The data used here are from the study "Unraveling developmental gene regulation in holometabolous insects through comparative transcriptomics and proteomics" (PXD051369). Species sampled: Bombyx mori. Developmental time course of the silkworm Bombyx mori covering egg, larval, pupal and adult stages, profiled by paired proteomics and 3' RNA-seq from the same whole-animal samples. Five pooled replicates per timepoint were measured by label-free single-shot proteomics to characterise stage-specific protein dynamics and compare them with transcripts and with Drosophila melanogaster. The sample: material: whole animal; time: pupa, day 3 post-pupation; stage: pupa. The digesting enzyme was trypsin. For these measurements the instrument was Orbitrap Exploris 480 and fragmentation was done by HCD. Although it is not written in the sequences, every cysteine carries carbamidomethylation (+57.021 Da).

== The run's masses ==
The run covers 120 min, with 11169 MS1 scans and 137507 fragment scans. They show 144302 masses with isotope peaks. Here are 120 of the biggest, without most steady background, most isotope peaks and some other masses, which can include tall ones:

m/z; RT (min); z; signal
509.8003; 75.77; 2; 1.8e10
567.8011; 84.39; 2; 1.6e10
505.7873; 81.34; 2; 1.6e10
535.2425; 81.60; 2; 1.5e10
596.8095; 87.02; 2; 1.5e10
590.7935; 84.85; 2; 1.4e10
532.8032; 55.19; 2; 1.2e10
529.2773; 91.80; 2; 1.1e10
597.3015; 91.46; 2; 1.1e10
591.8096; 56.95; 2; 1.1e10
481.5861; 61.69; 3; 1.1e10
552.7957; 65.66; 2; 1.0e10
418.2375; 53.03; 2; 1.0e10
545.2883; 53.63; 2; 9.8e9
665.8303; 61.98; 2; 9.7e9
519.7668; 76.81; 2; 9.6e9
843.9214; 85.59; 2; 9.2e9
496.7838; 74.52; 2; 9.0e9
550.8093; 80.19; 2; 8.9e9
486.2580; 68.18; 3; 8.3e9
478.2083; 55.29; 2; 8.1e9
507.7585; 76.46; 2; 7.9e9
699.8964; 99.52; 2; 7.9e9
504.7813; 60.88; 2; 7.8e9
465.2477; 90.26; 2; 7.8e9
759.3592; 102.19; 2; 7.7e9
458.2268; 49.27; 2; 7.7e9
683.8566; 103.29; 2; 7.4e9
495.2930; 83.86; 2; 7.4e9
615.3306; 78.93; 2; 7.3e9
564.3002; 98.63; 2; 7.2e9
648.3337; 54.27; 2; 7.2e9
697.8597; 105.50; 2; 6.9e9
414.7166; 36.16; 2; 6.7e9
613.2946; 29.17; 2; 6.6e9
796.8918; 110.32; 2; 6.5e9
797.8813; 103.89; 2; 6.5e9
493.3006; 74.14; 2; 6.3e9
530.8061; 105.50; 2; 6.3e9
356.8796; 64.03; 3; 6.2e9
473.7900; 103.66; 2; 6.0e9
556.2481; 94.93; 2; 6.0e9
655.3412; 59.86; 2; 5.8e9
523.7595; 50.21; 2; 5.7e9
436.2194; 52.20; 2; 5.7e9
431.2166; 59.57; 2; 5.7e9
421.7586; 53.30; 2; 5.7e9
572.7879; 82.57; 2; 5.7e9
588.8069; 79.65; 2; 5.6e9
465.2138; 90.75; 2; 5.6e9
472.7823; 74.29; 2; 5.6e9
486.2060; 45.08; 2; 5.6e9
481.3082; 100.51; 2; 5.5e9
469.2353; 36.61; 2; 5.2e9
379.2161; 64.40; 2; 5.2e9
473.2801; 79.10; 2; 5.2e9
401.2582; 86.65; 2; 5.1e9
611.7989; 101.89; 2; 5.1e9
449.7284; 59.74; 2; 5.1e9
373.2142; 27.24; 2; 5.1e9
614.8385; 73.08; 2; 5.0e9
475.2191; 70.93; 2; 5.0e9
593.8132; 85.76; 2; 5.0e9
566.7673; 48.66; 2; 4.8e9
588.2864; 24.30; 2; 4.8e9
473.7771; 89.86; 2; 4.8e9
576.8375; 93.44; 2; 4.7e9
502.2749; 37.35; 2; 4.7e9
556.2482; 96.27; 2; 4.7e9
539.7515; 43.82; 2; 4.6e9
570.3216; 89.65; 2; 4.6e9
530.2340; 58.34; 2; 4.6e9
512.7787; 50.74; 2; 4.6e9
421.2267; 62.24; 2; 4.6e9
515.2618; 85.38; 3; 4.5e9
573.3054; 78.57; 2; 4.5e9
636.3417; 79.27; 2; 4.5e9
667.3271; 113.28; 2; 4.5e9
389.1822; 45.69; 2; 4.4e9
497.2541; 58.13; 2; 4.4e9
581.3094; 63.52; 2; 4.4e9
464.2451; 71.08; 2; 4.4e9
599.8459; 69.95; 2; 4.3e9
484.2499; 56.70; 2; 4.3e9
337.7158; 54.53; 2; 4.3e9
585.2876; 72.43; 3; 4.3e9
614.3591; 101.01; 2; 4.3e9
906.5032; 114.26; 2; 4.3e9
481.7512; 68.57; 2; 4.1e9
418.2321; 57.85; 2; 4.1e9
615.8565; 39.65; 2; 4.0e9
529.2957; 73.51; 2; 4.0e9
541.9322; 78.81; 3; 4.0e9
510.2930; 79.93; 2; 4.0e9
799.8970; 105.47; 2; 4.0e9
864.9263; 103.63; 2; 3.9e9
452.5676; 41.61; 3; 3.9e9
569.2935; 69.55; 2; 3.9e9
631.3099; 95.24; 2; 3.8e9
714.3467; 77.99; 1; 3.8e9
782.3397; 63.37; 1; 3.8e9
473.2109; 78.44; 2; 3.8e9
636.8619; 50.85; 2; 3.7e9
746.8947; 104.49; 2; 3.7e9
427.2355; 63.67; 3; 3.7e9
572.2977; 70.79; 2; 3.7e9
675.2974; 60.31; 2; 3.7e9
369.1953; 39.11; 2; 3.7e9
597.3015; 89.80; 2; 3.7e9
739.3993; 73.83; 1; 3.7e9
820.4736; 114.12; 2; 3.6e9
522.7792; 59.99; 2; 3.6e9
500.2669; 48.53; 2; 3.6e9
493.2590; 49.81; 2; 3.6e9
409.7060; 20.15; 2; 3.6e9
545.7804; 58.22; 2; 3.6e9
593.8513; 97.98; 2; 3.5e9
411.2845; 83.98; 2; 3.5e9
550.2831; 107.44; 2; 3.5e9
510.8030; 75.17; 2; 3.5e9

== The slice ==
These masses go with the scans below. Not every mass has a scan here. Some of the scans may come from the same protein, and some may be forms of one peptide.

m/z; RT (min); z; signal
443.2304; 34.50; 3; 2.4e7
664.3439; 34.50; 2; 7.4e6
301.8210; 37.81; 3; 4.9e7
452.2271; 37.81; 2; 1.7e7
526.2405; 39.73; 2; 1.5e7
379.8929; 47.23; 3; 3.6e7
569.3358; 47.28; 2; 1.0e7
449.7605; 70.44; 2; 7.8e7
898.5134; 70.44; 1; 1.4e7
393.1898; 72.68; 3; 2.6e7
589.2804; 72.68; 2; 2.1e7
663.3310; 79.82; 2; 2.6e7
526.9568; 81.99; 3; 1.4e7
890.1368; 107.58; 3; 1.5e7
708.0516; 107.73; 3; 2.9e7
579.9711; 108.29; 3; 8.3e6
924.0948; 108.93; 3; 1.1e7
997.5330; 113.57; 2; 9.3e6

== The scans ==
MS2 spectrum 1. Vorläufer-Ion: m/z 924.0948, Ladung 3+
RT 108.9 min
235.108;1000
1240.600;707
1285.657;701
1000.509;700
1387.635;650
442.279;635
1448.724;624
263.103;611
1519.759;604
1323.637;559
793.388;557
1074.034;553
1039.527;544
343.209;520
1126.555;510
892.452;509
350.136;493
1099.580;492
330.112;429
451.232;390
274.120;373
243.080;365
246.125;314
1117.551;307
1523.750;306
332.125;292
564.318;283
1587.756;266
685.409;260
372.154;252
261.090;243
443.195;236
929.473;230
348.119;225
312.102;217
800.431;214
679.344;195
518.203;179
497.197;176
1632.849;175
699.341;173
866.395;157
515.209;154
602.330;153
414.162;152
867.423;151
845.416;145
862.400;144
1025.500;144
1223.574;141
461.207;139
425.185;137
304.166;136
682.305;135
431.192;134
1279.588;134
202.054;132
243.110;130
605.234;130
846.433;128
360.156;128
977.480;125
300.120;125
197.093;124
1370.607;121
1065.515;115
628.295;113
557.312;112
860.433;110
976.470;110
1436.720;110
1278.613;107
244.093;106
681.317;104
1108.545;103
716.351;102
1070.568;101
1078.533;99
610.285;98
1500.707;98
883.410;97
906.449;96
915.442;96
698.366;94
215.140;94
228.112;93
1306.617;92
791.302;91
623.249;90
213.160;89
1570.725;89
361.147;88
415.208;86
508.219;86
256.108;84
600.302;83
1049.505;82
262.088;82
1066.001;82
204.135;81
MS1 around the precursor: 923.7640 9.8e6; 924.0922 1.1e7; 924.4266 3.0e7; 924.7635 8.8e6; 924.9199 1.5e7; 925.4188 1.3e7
Candidates:
1. DFSWSPSDNTLAYWVAEDKDVPAR via the M+1 peak | 0.90
Protein: Eukaryotic translation initiation factor 3 subunit B (eIF3-S9, Q1HDZ5)
Marked peaks:
m/z 235.108: a2
m/z 263.103: b2
m/z 300.120: internal-PSD
m/z 332.125: b3-H2O
m/z 343.209: y3
m/z 350.136: b3
m/z 414.162: internal-PSDN
m/z 442.279: y4
m/z 508.219: internal-FSWS
m/z 515.209: internal-PSDNT
m/z 518.203: b4-H2O
m/z 557.312: y5
m/z 605.234: b5-H2O
m/z 623.249: b5
m/z 628.295: internal-PSDNTL
m/z 685.409: y6
m/z 716.351: y12-NH3++
m/z 800.431: y7
m/z 929.473: y8
m/z 1000.509: y9
m/z 1025.500: y18++
m/z 1065.515: y19-NH3++
m/z 1074.034: y19++
m/z 1099.580: y10
m/z 1108.545: y20-H2O++
m/z 1117.551: y20++
m/z 1285.657: y11
m/z 1448.724: y12
m/z 1519.759: y13
m/z 1632.849: y14

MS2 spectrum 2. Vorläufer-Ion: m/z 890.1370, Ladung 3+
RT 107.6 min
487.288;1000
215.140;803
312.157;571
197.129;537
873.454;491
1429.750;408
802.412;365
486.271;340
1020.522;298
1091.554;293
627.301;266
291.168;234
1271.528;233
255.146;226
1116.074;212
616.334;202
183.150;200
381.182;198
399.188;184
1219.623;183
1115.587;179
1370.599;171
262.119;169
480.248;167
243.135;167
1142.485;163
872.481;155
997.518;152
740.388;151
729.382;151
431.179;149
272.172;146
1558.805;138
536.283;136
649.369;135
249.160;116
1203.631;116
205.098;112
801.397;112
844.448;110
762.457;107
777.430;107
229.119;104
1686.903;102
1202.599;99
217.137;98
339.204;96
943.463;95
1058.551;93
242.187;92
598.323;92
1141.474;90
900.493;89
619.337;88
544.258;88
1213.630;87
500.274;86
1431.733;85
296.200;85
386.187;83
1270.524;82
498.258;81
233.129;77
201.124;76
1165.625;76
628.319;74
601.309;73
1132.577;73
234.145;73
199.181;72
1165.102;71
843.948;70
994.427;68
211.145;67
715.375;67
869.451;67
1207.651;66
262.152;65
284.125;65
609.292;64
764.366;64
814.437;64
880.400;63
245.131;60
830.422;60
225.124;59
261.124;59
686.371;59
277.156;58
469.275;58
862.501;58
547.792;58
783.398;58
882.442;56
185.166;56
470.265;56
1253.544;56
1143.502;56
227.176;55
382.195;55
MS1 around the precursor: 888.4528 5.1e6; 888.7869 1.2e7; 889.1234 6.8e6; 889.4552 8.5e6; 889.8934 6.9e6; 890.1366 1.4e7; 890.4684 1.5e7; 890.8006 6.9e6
Candidates:
1. EIPVDSVEIKEPIQAFAWEPVGSK | 0.99
Protein: Eukaryotic translation initiation factor 3 subunit B (eIF3-S9, Q1HDZ5)
Marked peaks:
m/z 183.150: internal-IP-CO
m/z 197.129: internal-PV
m/z 201.124: internal-VE-CO
m/z 211.145: internal-IP
m/z 215.140: a2
m/z 225.124: b2-H2O
m/z 229.119: internal-VE
m/z 234.145: y2
m/z 242.187: internal-IK
m/z 243.135: b2
m/z 291.168: y3
m/z 312.157: internal-PVD
m/z 339.204: internal-PIQ
m/z 399.188: internal-PVDS
m/z 431.179: internal-DSVE
m/z 469.275: y5-H2O
m/z 470.265: y5-NH3
m/z 487.288: y5
m/z 498.258: internal-PVDSV
m/z 500.274: internal-EIKE
m/z 598.323: y6-H2O
m/z 601.309: y11-H2O++
m/z 616.334: y6
m/z 627.301: internal-PVDSVE
m/z 715.375: y13++
m/z 740.388: b7
m/z 802.412: y7
m/z 843.948: y15++
m/z 844.448: y15++ iso1
m/z 873.454: y8
m/z 900.493: y16++
m/z 1020.522: y9
m/z 1091.554: y10
m/z 1115.587: y20++
m/z 1165.102: y21++
m/z 1202.599: y11-NH3
m/z 1213.630: y22++
m/z 1219.623: y11
m/z 1429.750: y13
m/z 1558.805: y14
m/z 1686.903: y15

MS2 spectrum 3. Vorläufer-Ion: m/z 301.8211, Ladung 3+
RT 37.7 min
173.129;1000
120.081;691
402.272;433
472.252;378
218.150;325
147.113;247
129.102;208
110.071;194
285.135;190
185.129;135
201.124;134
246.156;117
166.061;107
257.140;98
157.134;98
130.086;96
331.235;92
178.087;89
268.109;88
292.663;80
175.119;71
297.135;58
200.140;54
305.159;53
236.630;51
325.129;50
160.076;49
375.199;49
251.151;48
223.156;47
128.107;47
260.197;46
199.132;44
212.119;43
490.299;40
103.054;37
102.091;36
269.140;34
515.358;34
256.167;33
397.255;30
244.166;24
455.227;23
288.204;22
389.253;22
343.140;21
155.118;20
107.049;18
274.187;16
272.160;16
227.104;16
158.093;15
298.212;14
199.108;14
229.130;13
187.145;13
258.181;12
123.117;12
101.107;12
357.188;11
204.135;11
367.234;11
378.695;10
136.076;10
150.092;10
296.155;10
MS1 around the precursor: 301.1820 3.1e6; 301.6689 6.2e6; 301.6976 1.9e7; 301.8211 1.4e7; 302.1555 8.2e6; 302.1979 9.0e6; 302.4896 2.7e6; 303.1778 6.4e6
Candidates:
1. FFHPEAR | 0.99
Protein: Eukaryotic translation initiation factor 3 subunit B (eIF3-S9, Q1HDZ5)
Marked peaks:
m/z 110.071: immonium H
m/z 120.081: immonium F
m/z 158.093: y1-NH3
m/z 175.119: y1
m/z 229.130: y2-NH3
m/z 236.630: y4++
m/z 246.156: y2
m/z 296.155: y5-H2O++
m/z 305.159: y5++
m/z 357.188: y3-H2O
m/z 375.199: y3
m/z 378.695: y6++
m/z 455.227: y4-NH3
m/z 472.252: y4

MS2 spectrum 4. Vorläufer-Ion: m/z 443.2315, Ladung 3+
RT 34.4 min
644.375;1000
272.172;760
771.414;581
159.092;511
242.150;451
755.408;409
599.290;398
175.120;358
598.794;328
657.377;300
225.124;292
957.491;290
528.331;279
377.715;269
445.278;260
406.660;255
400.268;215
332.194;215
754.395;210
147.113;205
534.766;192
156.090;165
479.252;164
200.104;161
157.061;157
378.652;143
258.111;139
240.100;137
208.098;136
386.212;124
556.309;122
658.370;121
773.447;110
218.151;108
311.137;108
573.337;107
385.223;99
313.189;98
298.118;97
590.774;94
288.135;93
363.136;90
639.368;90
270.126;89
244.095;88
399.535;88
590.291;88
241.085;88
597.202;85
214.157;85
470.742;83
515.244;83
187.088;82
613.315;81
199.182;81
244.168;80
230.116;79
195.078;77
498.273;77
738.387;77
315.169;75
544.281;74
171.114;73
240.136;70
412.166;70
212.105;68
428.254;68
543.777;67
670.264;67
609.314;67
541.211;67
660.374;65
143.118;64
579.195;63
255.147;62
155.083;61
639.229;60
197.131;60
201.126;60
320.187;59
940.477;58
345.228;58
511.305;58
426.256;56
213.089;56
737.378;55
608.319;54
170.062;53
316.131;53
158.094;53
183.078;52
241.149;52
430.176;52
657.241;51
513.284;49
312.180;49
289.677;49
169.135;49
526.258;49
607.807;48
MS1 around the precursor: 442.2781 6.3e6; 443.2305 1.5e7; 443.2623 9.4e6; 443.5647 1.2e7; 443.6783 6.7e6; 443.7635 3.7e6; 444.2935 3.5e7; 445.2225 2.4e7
Candidates:
1. IQEWNEQKPR | 0.99
Protein: Eukaryotic translation initiation factor 3 subunit B (eIF3-S9, Q1HDZ5)
Marked peaks:
m/z 158.094: y1-NH3
m/z 159.092: immonium W
m/z 175.120: y1
m/z 214.157: a2
m/z 225.124: b2-NH3
m/z 230.116: internal-QE-CO
m/z 240.100: internal-QE-H2O
m/z 242.150: b2
m/z 244.095: internal-NE
m/z 255.147: y2-NH3
m/z 258.111: internal-QE
m/z 272.172: y2
m/z 288.135: internal-EW-CO
m/z 298.118: internal-EW-H2O
m/z 316.131: internal-EW
m/z 320.187: y5-H2O++
m/z 386.212: y6++
m/z 400.268: y3
m/z 412.166: internal-EWN-H2O
m/z 430.176: internal-EWN
m/z 470.742: y7-NH3++
m/z 479.252: y7++
m/z 511.305: y4-NH3
m/z 528.331: y4
m/z 534.766: y8-H2O++
m/z 543.777: y8++
m/z 544.281: y8++ iso1
m/z 598.794: y9-H2O++
m/z 599.290: y9-NH3++
m/z 607.807: y9++
m/z 639.368: y5-H2O
m/z 657.377: y5
m/z 754.395: y6-NH3
m/z 771.414: y6
m/z 940.477: y7-NH3
m/z 957.491: y7
Probable co-eluting peptide: IQAQLNAK, 2+, precursor 443.26. Ions: y1 147.113, y2 218.151, b3 313.189, y3 332.194, y4 445.278, y5 573.337, y6 644.375

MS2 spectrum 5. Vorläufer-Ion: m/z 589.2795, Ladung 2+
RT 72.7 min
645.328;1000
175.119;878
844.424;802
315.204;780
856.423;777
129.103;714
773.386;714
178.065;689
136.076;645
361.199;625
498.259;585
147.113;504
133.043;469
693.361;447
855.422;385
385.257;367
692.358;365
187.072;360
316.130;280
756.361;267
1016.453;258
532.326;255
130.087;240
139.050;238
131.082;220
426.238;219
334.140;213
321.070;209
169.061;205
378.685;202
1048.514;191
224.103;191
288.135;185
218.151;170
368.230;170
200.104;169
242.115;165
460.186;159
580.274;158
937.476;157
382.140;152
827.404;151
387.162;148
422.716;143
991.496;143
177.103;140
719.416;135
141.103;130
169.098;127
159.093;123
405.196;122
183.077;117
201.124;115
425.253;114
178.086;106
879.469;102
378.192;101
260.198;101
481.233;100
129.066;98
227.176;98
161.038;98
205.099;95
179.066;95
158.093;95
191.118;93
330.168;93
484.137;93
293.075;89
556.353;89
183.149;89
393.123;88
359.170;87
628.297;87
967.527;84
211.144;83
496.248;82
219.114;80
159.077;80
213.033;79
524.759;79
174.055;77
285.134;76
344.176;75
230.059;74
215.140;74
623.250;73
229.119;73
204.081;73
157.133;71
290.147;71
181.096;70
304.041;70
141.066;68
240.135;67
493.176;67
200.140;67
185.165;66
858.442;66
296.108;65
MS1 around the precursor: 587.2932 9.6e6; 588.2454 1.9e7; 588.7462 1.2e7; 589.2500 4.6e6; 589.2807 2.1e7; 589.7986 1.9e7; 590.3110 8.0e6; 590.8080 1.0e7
Candidates:
1. EGFAQFHWR | 0.99
Protein: Eukaryotic translation initiation factor 3 subunit B (eIF3-S9, Q1HDZ5)
Marked peaks:
m/z 158.093: y1-NH3
m/z 159.077: a2
m/z 159.093: immonium W
m/z 169.061: b2-H2O
m/z 175.119: y1
m/z 187.072: b2
m/z 316.130: b3-H2O
m/z 334.140: b3
m/z 344.176: y2-NH3
m/z 361.199: y2
m/z 378.685: y5-NH3++
m/z 422.716: y6++
m/z 481.233: y3-NH3
m/z 496.248: y7++
m/z 498.259: y3
m/z 524.759: y8++
m/z 580.274: p-H2O++
m/z 628.297: y4-NH3
m/z 645.328: y4
m/z 756.361: y5-NH3
m/z 773.386: y5
m/z 827.404: y6-NH3
m/z 844.424: y6
m/z 991.496: y7
m/z 1048.514: y8

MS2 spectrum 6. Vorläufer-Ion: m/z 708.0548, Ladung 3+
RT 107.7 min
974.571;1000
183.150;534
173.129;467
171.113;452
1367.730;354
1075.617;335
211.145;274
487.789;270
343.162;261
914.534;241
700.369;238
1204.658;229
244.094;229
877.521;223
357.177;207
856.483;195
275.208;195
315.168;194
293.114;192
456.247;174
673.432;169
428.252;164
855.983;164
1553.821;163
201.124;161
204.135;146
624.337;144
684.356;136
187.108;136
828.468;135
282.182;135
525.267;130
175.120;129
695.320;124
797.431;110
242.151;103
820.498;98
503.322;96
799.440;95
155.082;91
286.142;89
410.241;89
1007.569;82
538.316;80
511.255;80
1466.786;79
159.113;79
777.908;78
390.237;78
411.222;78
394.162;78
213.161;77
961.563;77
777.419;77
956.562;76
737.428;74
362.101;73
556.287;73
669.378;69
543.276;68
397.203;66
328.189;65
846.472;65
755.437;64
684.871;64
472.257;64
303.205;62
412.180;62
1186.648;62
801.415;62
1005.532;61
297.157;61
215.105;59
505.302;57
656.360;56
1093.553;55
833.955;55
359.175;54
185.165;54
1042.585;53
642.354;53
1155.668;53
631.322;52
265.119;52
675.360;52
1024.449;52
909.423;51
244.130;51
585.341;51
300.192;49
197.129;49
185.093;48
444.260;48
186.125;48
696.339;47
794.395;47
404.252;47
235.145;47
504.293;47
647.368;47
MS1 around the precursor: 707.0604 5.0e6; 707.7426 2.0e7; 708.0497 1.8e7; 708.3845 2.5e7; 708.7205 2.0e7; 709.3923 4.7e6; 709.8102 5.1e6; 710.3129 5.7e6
Candidates:
1. IGADVLSVYETPGFGLLDKK | 0.99
Protein: Eukaryotic translation initiation factor 3 subunit B (eIF3-S9, Q1HDZ5)
Marked peaks:
m/z 155.082: internal-PG
m/z 171.113: b2
m/z 185.165: internal-VL-CO
m/z 187.108: y3-NH3++
m/z 213.161: internal-VL
m/z 215.105: internal-DV
m/z 242.151: b3
m/z 244.094: internal-GAD
m/z 244.130: internal-DK
m/z 265.119: internal-YE-CO
m/z 275.208: y2
m/z 286.142: internal-ADV
m/z 293.114: internal-YE
m/z 300.192: y5-NH3++
m/z 328.189: internal-DVL
m/z 343.162: internal-GADV
m/z 357.177: b4
m/z 359.175: internal-PGFG
m/z 390.237: y3
m/z 394.162: internal-YET
m/z 428.252: a5
m/z 456.247: b5
m/z 472.257: internal-PGFGL
m/z 487.789: y9++
m/z 503.322: y4
m/z 538.316: y10++
m/z 585.341: internal-PGFGLL
m/z 656.360: b7
m/z 673.432: y6
m/z 675.360: y12-H2O++
m/z 684.356: y12++
m/z 737.428: b8-H2O
m/z 755.437: b8
m/z 777.419: y14++
m/z 820.498: y7
m/z 833.955: y15++
m/z 877.521: y8
m/z 956.562: y9-H2O
m/z 974.571: y9
m/z 1075.617: y10
m/z 1186.648: y11-H2O
m/z 1204.658: y11
m/z 1367.730: y12
m/z 1466.786: y13
m/z 1553.821: y14
Probable co-eluting peptide: SLPILGFTHLQPAQLTTVGK, 3+, precursor 707.74. Ions: b2 201.124, y2 204.135, y3 303.205, y4 404.252, y5 505.302, y9 914.534

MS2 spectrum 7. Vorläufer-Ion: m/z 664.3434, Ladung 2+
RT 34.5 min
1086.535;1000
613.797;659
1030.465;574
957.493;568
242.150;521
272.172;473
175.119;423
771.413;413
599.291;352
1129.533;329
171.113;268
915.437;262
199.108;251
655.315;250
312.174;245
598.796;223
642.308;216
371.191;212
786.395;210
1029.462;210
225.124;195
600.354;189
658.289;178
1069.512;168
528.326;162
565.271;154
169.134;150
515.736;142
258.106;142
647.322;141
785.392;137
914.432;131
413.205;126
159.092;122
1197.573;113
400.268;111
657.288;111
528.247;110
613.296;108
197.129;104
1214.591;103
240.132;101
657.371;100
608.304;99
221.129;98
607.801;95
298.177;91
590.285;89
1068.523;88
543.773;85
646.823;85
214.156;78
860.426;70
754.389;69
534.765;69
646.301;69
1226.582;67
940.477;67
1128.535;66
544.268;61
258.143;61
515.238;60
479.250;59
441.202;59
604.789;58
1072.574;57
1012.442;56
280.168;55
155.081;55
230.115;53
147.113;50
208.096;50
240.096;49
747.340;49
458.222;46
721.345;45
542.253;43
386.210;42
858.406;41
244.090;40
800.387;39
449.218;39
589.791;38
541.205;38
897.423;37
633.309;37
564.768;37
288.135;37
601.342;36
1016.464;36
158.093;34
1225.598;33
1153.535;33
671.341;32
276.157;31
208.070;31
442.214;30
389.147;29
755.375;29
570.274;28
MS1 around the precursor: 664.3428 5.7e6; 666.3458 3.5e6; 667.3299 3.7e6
The same neutral mass as scan 4, in a different charge state and at about the same time. Shared peaks include scan 4's y4, y5, y6, y6++, y7, y7++, y8++ and y9++.
Candidates:
1. IQEWNEQKPR | 0.99
Protein: Eukaryotic translation initiation factor 3 subunit B (eIF3-S9, Q1HDZ5)
Marked peaks:
m/z 158.093: y1-NH3
m/z 159.092: immonium W
m/z 175.119: y1
m/z 214.156: a2
m/z 225.124: b2-NH3
m/z 242.150: b2
m/z 272.172: y2
m/z 371.191: b3
m/z 386.210: y6++
m/z 400.268: y3
m/z 479.250: y7++
m/z 528.326: y4
m/z 534.765: y8-H2O++
m/z 543.773: y8++
m/z 598.796: y9-H2O++
m/z 599.291: y9-NH3++
m/z 607.801: y9++
m/z 608.304: y9++ iso1
m/z 657.371: y5
m/z 754.389: y6-NH3
m/z 771.413: y6
m/z 957.493: y7
m/z 1068.523: y8-H2O
m/z 1069.512: y8-NH3
m/z 1086.535: y8
m/z 1197.573: y9-NH3
m/z 1214.591: y9

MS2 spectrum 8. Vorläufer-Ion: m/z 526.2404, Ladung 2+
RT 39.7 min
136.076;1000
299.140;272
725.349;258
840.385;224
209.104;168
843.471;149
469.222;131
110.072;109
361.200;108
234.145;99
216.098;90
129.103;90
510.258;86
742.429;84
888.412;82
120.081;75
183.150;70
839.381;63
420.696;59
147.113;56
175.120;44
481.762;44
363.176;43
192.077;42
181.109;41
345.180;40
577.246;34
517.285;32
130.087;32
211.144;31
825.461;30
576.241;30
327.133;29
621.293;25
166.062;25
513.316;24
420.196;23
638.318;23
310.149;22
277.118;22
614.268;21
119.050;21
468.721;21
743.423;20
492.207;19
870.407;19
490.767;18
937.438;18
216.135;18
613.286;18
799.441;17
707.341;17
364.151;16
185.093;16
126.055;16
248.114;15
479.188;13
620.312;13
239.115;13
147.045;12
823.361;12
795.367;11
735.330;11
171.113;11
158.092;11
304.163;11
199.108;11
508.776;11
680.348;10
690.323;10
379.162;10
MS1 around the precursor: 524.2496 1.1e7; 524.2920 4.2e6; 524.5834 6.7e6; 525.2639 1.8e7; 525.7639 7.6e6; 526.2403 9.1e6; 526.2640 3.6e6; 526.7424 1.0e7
Candidates:
1. YYSQFESK | 0.95
Protein: Eukaryotic translation initiation factor 3 subunit B (eIF3-S9, Q1HDZ5)
Marked peaks:
m/z 120.081: immonium F
m/z 129.103: y1-H2O
m/z 130.087: y1-NH3
m/z 136.076: immonium Y
m/z 147.113: y1
m/z 216.098: internal-SQ
m/z 216.135: y2-H2O
m/z 234.145: y2
m/z 277.118: internal-FE
m/z 299.140: a2
m/z 327.133: b2
m/z 345.180: y3-H2O
m/z 363.176: y6++
m/z 364.151: internal-FES
m/z 379.162: internal-YSQ
m/z 492.207: internal-SQFE
m/z 510.258: y4
m/z 621.293: y5-NH3
m/z 638.318: y5
m/z 707.341: y6-H2O
m/z 725.349: y6
m/z 870.407: y7-H2O
m/z 888.412: y7

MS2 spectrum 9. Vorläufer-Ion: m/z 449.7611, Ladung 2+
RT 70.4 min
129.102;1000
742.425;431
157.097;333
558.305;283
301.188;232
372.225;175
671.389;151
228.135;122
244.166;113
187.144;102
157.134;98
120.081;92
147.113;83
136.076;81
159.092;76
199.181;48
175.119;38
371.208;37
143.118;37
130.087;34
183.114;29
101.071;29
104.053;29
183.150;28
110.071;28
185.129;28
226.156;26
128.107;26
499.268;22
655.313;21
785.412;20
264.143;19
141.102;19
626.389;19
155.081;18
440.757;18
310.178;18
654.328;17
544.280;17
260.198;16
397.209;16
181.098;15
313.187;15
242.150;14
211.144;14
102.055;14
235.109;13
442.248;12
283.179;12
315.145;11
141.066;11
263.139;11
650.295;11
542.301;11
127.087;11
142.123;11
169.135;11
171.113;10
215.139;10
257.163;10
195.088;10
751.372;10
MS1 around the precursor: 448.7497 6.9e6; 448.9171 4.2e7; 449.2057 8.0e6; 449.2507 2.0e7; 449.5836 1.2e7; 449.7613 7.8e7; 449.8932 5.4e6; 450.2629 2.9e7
Candidates:
1. GVALWAGPK | 0.99
Protein: Eukaryotic translation initiation factor 3 subunit B (eIF3-S9, Q1HDZ5)
Marked peaks:
m/z 127.087: internal-GP-CO
m/z 129.102: a2
m/z 130.087: y1-NH3
m/z 143.118: internal-VA-CO
m/z 147.113: y1
m/z 155.081: internal-GP
m/z 157.097: b2
m/z 157.134: internal-AL-CO
m/z 159.092: immonium W
m/z 171.113: internal-VA
m/z 185.129: internal-AL
m/z 226.156: y2-H2O
m/z 228.135: b3
m/z 244.166: y2
m/z 283.179: y3-H2O
m/z 301.188: y3
m/z 315.145: internal-WAG
m/z 371.208: internal-ALW
m/z 372.225: y4
m/z 440.757: p-H2O++
m/z 442.248: internal-ALWA
m/z 558.305: y5
m/z 671.389: y6
m/z 742.425: y7

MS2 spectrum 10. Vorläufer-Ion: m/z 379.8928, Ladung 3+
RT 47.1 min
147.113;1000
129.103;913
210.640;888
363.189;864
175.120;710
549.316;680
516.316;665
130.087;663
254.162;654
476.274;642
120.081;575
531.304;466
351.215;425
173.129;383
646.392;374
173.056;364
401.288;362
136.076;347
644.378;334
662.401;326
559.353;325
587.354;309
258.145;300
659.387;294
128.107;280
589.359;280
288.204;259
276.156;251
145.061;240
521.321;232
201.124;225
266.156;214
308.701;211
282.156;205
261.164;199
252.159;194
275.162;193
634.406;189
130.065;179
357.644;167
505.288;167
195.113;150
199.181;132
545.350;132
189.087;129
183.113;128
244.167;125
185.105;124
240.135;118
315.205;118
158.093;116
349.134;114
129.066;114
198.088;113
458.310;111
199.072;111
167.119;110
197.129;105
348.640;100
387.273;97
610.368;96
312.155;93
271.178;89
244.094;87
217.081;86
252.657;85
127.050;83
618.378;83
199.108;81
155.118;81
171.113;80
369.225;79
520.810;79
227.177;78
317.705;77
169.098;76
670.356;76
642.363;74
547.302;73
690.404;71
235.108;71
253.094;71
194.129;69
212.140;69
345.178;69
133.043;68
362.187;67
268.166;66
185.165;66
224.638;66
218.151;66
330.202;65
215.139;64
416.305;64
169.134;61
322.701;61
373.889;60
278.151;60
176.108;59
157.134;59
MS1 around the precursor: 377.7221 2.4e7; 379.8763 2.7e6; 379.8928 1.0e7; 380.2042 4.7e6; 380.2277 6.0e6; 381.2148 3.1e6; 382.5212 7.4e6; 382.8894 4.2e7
Candidates:
1. PRPPTLLSEK | 0.99
Protein: Eukaryotic translation initiation factor 3 subunit B (eIF3-S9, Q1HDZ5)
Marked peaks:
m/z 129.103: y1-H2O
m/z 130.087: y1-NH3
m/z 147.113: y1
m/z 176.108: b3++
m/z 224.638: b4++
m/z 254.162: b2
m/z 258.145: y2-H2O
m/z 266.156: b5-H2O++
m/z 275.162: b5++
m/z 276.156: y2
m/z 322.701: b6-H2O++
m/z 345.178: y3-H2O
m/z 351.215: b3
m/z 363.189: y3
m/z 373.889: p-H2O+++
m/z 476.274: y4
m/z 520.810: y9++
m/z 521.321: a5
m/z 531.304: b5-H2O
m/z 549.316: b5
m/z 589.359: y5
m/z 634.406: a6
m/z 662.401: b6
m/z 690.404: y6

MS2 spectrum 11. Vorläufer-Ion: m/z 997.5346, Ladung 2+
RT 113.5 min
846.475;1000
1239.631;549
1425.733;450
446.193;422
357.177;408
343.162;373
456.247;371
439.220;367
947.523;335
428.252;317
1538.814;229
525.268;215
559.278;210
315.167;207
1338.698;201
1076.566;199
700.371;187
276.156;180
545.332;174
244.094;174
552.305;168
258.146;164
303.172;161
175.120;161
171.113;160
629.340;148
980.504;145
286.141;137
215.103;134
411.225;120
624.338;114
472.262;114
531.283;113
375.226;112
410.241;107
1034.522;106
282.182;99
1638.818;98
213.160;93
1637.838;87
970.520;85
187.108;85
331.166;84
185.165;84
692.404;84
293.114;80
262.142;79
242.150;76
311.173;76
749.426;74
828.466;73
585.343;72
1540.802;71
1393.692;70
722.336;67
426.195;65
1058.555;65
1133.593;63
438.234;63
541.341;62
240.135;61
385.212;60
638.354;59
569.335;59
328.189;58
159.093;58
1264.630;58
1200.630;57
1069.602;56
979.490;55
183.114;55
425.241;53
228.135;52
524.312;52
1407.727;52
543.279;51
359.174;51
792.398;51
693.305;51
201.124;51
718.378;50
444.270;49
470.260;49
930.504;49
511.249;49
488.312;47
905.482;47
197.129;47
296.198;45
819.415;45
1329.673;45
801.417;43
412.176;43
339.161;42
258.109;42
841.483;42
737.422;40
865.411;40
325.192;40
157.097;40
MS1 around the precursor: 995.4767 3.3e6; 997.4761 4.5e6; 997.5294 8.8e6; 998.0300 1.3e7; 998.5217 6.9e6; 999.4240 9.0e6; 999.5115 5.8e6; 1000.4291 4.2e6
Relative to scan 6, this peptide measures about 128.09 Da lighter. Recurring here: that scan's b2, b3, b4 and b5. Shifted by that mass: that scan's y3 to 262.142 (y2 here), y4 to 375.226 (y3 here), y6 to 545.332 (y5 here), y7 to 692.404 (y6 here), y8 to 749.426 (y7 here).
Candidates:
1. IGADVLSVYETPGFGLLDK | 0.90
Protein: Eukaryotic translation initiation factor 3 subunit B (eIF3-S9, Q1HDZ5)
Marked peaks:
m/z 171.113: b2
m/z 183.114: internal-LS-H2O
m/z 185.165: internal-VL-CO
m/z 187.108: internal-SV
m/z 201.124: internal-LS
m/z 213.160: internal-VL
m/z 215.103: internal-DV
m/z 242.150: b3
m/z 244.094: internal-GAD
m/z 262.142: y2
m/z 286.141: internal-ADV
m/z 293.114: internal-YE
m/z 328.189: internal-DVL
m/z 343.162: internal-GADV
m/z 357.177: b4
m/z 359.174: internal-PGFG
m/z 375.226: y3
m/z 428.252: a5
m/z 438.234: b5-H2O
m/z 456.247: b5
m/z 488.312: y4
m/z 545.332: y5
m/z 569.335: b6
m/z 585.343: internal-PGFGLL
m/z 638.354: b7-H2O
m/z 692.404: y6
m/z 737.422: b8-H2O
m/z 749.426: y7
m/z 828.466: y8-H2O
m/z 846.475: y8
m/z 930.504: y9-NH3
m/z 947.523: y9
m/z 1058.555: y10-H2O
m/z 1076.566: y10
m/z 1239.631: y11
m/z 1338.698: y12
m/z 1407.727: y13-H2O
m/z 1425.733: y13
m/z 1538.814: y14

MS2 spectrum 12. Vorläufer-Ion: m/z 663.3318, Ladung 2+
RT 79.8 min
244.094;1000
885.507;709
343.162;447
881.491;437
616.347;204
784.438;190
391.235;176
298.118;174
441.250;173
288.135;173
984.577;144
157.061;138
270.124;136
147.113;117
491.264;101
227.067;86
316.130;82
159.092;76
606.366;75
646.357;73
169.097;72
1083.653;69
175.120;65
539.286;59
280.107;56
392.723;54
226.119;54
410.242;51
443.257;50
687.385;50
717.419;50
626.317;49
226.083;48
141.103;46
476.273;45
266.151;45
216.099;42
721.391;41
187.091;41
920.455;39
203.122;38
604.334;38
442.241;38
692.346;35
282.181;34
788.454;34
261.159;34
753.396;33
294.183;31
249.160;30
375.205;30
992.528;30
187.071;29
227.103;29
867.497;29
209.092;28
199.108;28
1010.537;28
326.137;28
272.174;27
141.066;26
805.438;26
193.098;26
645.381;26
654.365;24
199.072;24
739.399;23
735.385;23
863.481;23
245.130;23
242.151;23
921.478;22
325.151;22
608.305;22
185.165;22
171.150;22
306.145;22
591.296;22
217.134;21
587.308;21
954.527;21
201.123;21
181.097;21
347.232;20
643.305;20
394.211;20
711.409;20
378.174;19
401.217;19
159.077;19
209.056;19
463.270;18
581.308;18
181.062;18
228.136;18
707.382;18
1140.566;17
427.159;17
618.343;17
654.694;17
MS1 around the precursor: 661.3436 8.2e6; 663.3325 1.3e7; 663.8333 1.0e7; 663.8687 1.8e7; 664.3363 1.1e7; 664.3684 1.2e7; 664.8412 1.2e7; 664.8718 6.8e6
Candidates:
1. EWEPPAPQPFK | 0.99
Protein: Eukaryotic translation initiation factor 3 subunit B (eIF3-S9, Q1HDZ5)
Marked peaks:
m/z 147.113: y1
m/z 159.092: immonium W
m/z 266.151: internal-PPA
m/z 288.135: a2
m/z 294.183: y2
m/z 298.118: b2-H2O
m/z 316.130: b2
m/z 391.235: y3
m/z 392.723: y7++
m/z 394.211: internal-PAPQ
m/z 427.159: b3-H2O
m/z 441.250: y8++
m/z 491.264: internal-PPAPQ
m/z 616.347: y5
m/z 687.385: y6
m/z 784.438: y7
m/z 881.491: y8
m/z 992.528: y9-H2O
m/z 1010.537: y9
Probable co-eluting peptide: DQVVPALQESLK, 2+, precursor 663.87. Ions: b2 244.094, b3 343.162, y3 347.232, y4 476.273, b5 539.286, y5 604.334, y6 717.419, y7 788.454, y8 885.507, y9 984.577

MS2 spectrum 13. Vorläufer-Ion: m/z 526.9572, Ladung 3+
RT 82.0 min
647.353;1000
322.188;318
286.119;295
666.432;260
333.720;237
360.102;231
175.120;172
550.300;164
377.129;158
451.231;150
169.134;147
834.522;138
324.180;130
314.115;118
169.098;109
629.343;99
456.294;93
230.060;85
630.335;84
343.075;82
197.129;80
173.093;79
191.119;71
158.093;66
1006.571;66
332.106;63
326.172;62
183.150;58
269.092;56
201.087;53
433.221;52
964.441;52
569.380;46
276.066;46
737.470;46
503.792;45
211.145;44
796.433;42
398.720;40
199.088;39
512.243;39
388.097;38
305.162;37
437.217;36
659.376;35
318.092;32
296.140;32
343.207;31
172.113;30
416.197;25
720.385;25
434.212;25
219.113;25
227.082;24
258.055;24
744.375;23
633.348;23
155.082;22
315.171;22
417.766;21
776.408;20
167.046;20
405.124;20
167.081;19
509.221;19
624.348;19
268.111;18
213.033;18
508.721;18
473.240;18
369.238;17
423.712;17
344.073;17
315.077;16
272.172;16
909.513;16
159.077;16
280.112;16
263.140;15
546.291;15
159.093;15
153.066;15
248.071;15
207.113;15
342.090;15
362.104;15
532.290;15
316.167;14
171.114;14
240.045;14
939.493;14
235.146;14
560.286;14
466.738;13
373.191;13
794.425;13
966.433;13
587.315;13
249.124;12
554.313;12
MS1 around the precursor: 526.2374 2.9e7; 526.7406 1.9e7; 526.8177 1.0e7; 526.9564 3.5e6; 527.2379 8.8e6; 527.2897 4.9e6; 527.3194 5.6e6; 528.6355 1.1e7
Candidates:
1. AELGTTPLHLELER | 0.90
Protein: serine C-palmitoyltransferase (A0A8R2M1T5)
Marked peaks:
m/z 158.093: y1-NH3
m/z 173.093: a2
m/z 175.120: y1
m/z 201.087: b2
m/z 398.720: y6++
m/z 503.792: y8++
m/z 546.291: y4
m/z 554.313: y9++
m/z 624.348: y11-H2O++
m/z 629.343: b12-H2O++
m/z 633.348: y11++
m/z 659.376: y5
m/z 796.433: y6
m/z 909.513: y7
m/z 1006.571: y8

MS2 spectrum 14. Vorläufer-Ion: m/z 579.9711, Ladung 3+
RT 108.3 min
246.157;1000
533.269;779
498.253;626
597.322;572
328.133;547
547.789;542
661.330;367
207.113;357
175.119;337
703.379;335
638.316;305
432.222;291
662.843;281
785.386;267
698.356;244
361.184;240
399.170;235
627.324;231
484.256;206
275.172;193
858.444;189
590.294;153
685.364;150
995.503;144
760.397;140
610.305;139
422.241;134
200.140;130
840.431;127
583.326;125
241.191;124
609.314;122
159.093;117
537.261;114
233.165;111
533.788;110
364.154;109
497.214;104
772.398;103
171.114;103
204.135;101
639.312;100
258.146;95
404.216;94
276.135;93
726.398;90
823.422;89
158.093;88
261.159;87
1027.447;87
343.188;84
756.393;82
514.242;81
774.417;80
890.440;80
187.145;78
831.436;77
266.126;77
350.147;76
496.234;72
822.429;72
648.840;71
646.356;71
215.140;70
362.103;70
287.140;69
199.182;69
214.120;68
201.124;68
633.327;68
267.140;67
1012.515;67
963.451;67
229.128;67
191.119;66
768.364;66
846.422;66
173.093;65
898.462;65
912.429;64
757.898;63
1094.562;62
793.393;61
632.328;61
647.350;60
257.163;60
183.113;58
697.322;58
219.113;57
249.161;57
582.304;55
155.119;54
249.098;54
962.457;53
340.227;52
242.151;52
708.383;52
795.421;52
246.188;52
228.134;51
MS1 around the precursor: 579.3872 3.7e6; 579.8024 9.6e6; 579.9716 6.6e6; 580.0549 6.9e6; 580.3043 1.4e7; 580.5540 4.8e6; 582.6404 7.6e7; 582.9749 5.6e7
Candidates:
1. QHTFLVNLFTDFQK | 0.99
Protein: Eukaryotic translation initiation factor 3 subunit B (eIF3-S9, Q1HDZ5)
Marked peaks:
m/z 249.098: b2-NH3
m/z 257.163: y2-H2O
m/z 258.146: y2-NH3
m/z 266.126: b2
m/z 275.172: y2
m/z 350.147: b3-NH3
m/z 422.241: y3
m/z 496.234: b4-H2O
m/z 497.214: b4-NH3
m/z 498.253: y8-NH3++
m/z 514.242: b4
m/z 537.261: y4
m/z 547.789: y9-NH3++
m/z 609.314: b5-H2O
m/z 610.305: b5-NH3
m/z 627.324: b5
m/z 638.316: y5
m/z 708.383: b6-H2O
m/z 726.398: b6
m/z 768.364: y6-NH3
m/z 785.386: y6
m/z 822.429: b7-H2O
m/z 823.422: b7-NH3
m/z 840.431: b7
m/z 898.462: y7
m/z 1012.515: y8
m/z 1094.562: y9-NH3

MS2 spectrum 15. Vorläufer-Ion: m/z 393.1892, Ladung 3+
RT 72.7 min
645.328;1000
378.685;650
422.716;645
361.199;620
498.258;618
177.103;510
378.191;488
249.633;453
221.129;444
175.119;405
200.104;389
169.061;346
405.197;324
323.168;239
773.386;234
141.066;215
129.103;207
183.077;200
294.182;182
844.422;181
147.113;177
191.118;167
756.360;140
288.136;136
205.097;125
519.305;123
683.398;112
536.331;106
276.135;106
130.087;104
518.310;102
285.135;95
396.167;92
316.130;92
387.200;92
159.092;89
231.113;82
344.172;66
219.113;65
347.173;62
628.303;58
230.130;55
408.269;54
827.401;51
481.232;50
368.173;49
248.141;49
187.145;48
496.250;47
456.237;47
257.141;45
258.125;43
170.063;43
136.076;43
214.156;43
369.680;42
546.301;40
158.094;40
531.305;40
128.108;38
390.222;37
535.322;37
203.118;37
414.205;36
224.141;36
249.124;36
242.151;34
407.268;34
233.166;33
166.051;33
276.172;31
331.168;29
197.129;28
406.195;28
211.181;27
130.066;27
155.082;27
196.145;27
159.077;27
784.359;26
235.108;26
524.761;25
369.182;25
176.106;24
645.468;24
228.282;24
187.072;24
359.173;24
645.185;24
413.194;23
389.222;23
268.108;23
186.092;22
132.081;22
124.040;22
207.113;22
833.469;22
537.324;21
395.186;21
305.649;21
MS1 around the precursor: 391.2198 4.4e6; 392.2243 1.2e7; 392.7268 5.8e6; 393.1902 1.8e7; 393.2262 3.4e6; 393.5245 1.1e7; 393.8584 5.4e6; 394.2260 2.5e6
The same neutral mass as scan 5, at another charge and at about the same time. Shared peaks include that scan's y2, y3, y4, y5, y6, y6++, y7++ and y8++.
Candidates:
1. EGFAQFHWR | 0.99
Protein: Eukaryotic translation initiation factor 3 subunit B (eIF3-S9, Q1HDZ5)
Marked peaks:
m/z 158.094: y1-NH3
m/z 159.077: a2
m/z 159.092: immonium W
m/z 169.061: b2-H2O
m/z 170.063: b2-H2O iso1
m/z 175.119: y1
m/z 177.103: internal-GF-CO
m/z 187.072: b2
m/z 191.118: internal-FA-CO
m/z 200.104: internal-AQ
m/z 205.097: internal-GF
m/z 219.113: internal-FA
m/z 248.141: internal-QF-CO
m/z 249.633: y3++
m/z 257.141: internal-FH-CO
m/z 276.135: internal-QF
m/z 285.135: internal-FH
m/z 316.130: b3-H2O
m/z 323.168: y4++
m/z 331.168: y7+++
m/z 344.172: y2-NH3
m/z 347.173: internal-FAQ
m/z 361.199: y2
m/z 378.685: y5-NH3++
m/z 387.200: y5++
m/z 413.194: internal-QFH
m/z 414.205: y6-NH3++
m/z 422.716: y6++
m/z 481.232: y3-NH3
m/z 496.250: y7++
m/z 498.258: y3
m/z 524.761: y8++
m/z 628.303: y4-NH3
m/z 645.328: y4
m/z 756.360: y5-NH3
m/z 773.386: y5
m/z 827.401: y6-NH3
m/z 844.422: y6

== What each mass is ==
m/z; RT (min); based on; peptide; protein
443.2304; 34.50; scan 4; IQEWNEQKPR; eIF3-S9
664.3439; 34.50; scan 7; IQEWNEQKPR; eIF3-S9
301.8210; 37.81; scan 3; FFHPEAR; eIF3-S9
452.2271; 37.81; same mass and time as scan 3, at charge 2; FFHPEAR; eIF3-S9
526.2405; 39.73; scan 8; YYSQFESK; eIF3-S9
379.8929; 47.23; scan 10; PRPPTLLSEK; eIF3-S9
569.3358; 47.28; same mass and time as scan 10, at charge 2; PRPPTLLSEK; eIF3-S9
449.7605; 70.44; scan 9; GVALWAGPK; eIF3-S9
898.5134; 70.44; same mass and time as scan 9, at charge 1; GVALWAGPK; eIF3-S9
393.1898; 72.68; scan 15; EGFAQFHWR; eIF3-S9
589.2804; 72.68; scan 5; EGFAQFHWR; eIF3-S9
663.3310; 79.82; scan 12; EWEPPAPQPFK; eIF3-S9
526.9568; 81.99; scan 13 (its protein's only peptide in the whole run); AELGTTPLHLELER; serine C-palmitoyltransferase (A0A8R2M1T5) (rests on one peptide)
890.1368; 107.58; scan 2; EIPVDSVEIKEPIQAFAWEPVGSK; eIF3-S9
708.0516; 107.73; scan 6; IGADVLSVYETPGFGLLDKK; eIF3-S9
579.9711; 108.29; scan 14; QHTFLVNLFTDFQK; eIF3-S9
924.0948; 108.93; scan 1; DFSWSPSDNTLAYWVAEDKDVPAR via the M+1 peak; eIF3-S9
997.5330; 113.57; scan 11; IGADVLSVYETPGFGLLDK; eIF3-S9

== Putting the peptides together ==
- Scans 1, 2, 3, 4, 5, 6, 7, 8, 9, 10, 11, 12, 14 and 15: 12 peptides of Eukaryotic translation initiation factor 3 subunit B (eIF3-S9, Q1HDZ5). These scans cover residues 134-147, 154-164, 232-240, 247-253, 317-336, 345-368, 437-460, 581-599, 611-618 and 649-658 of its 695 residues.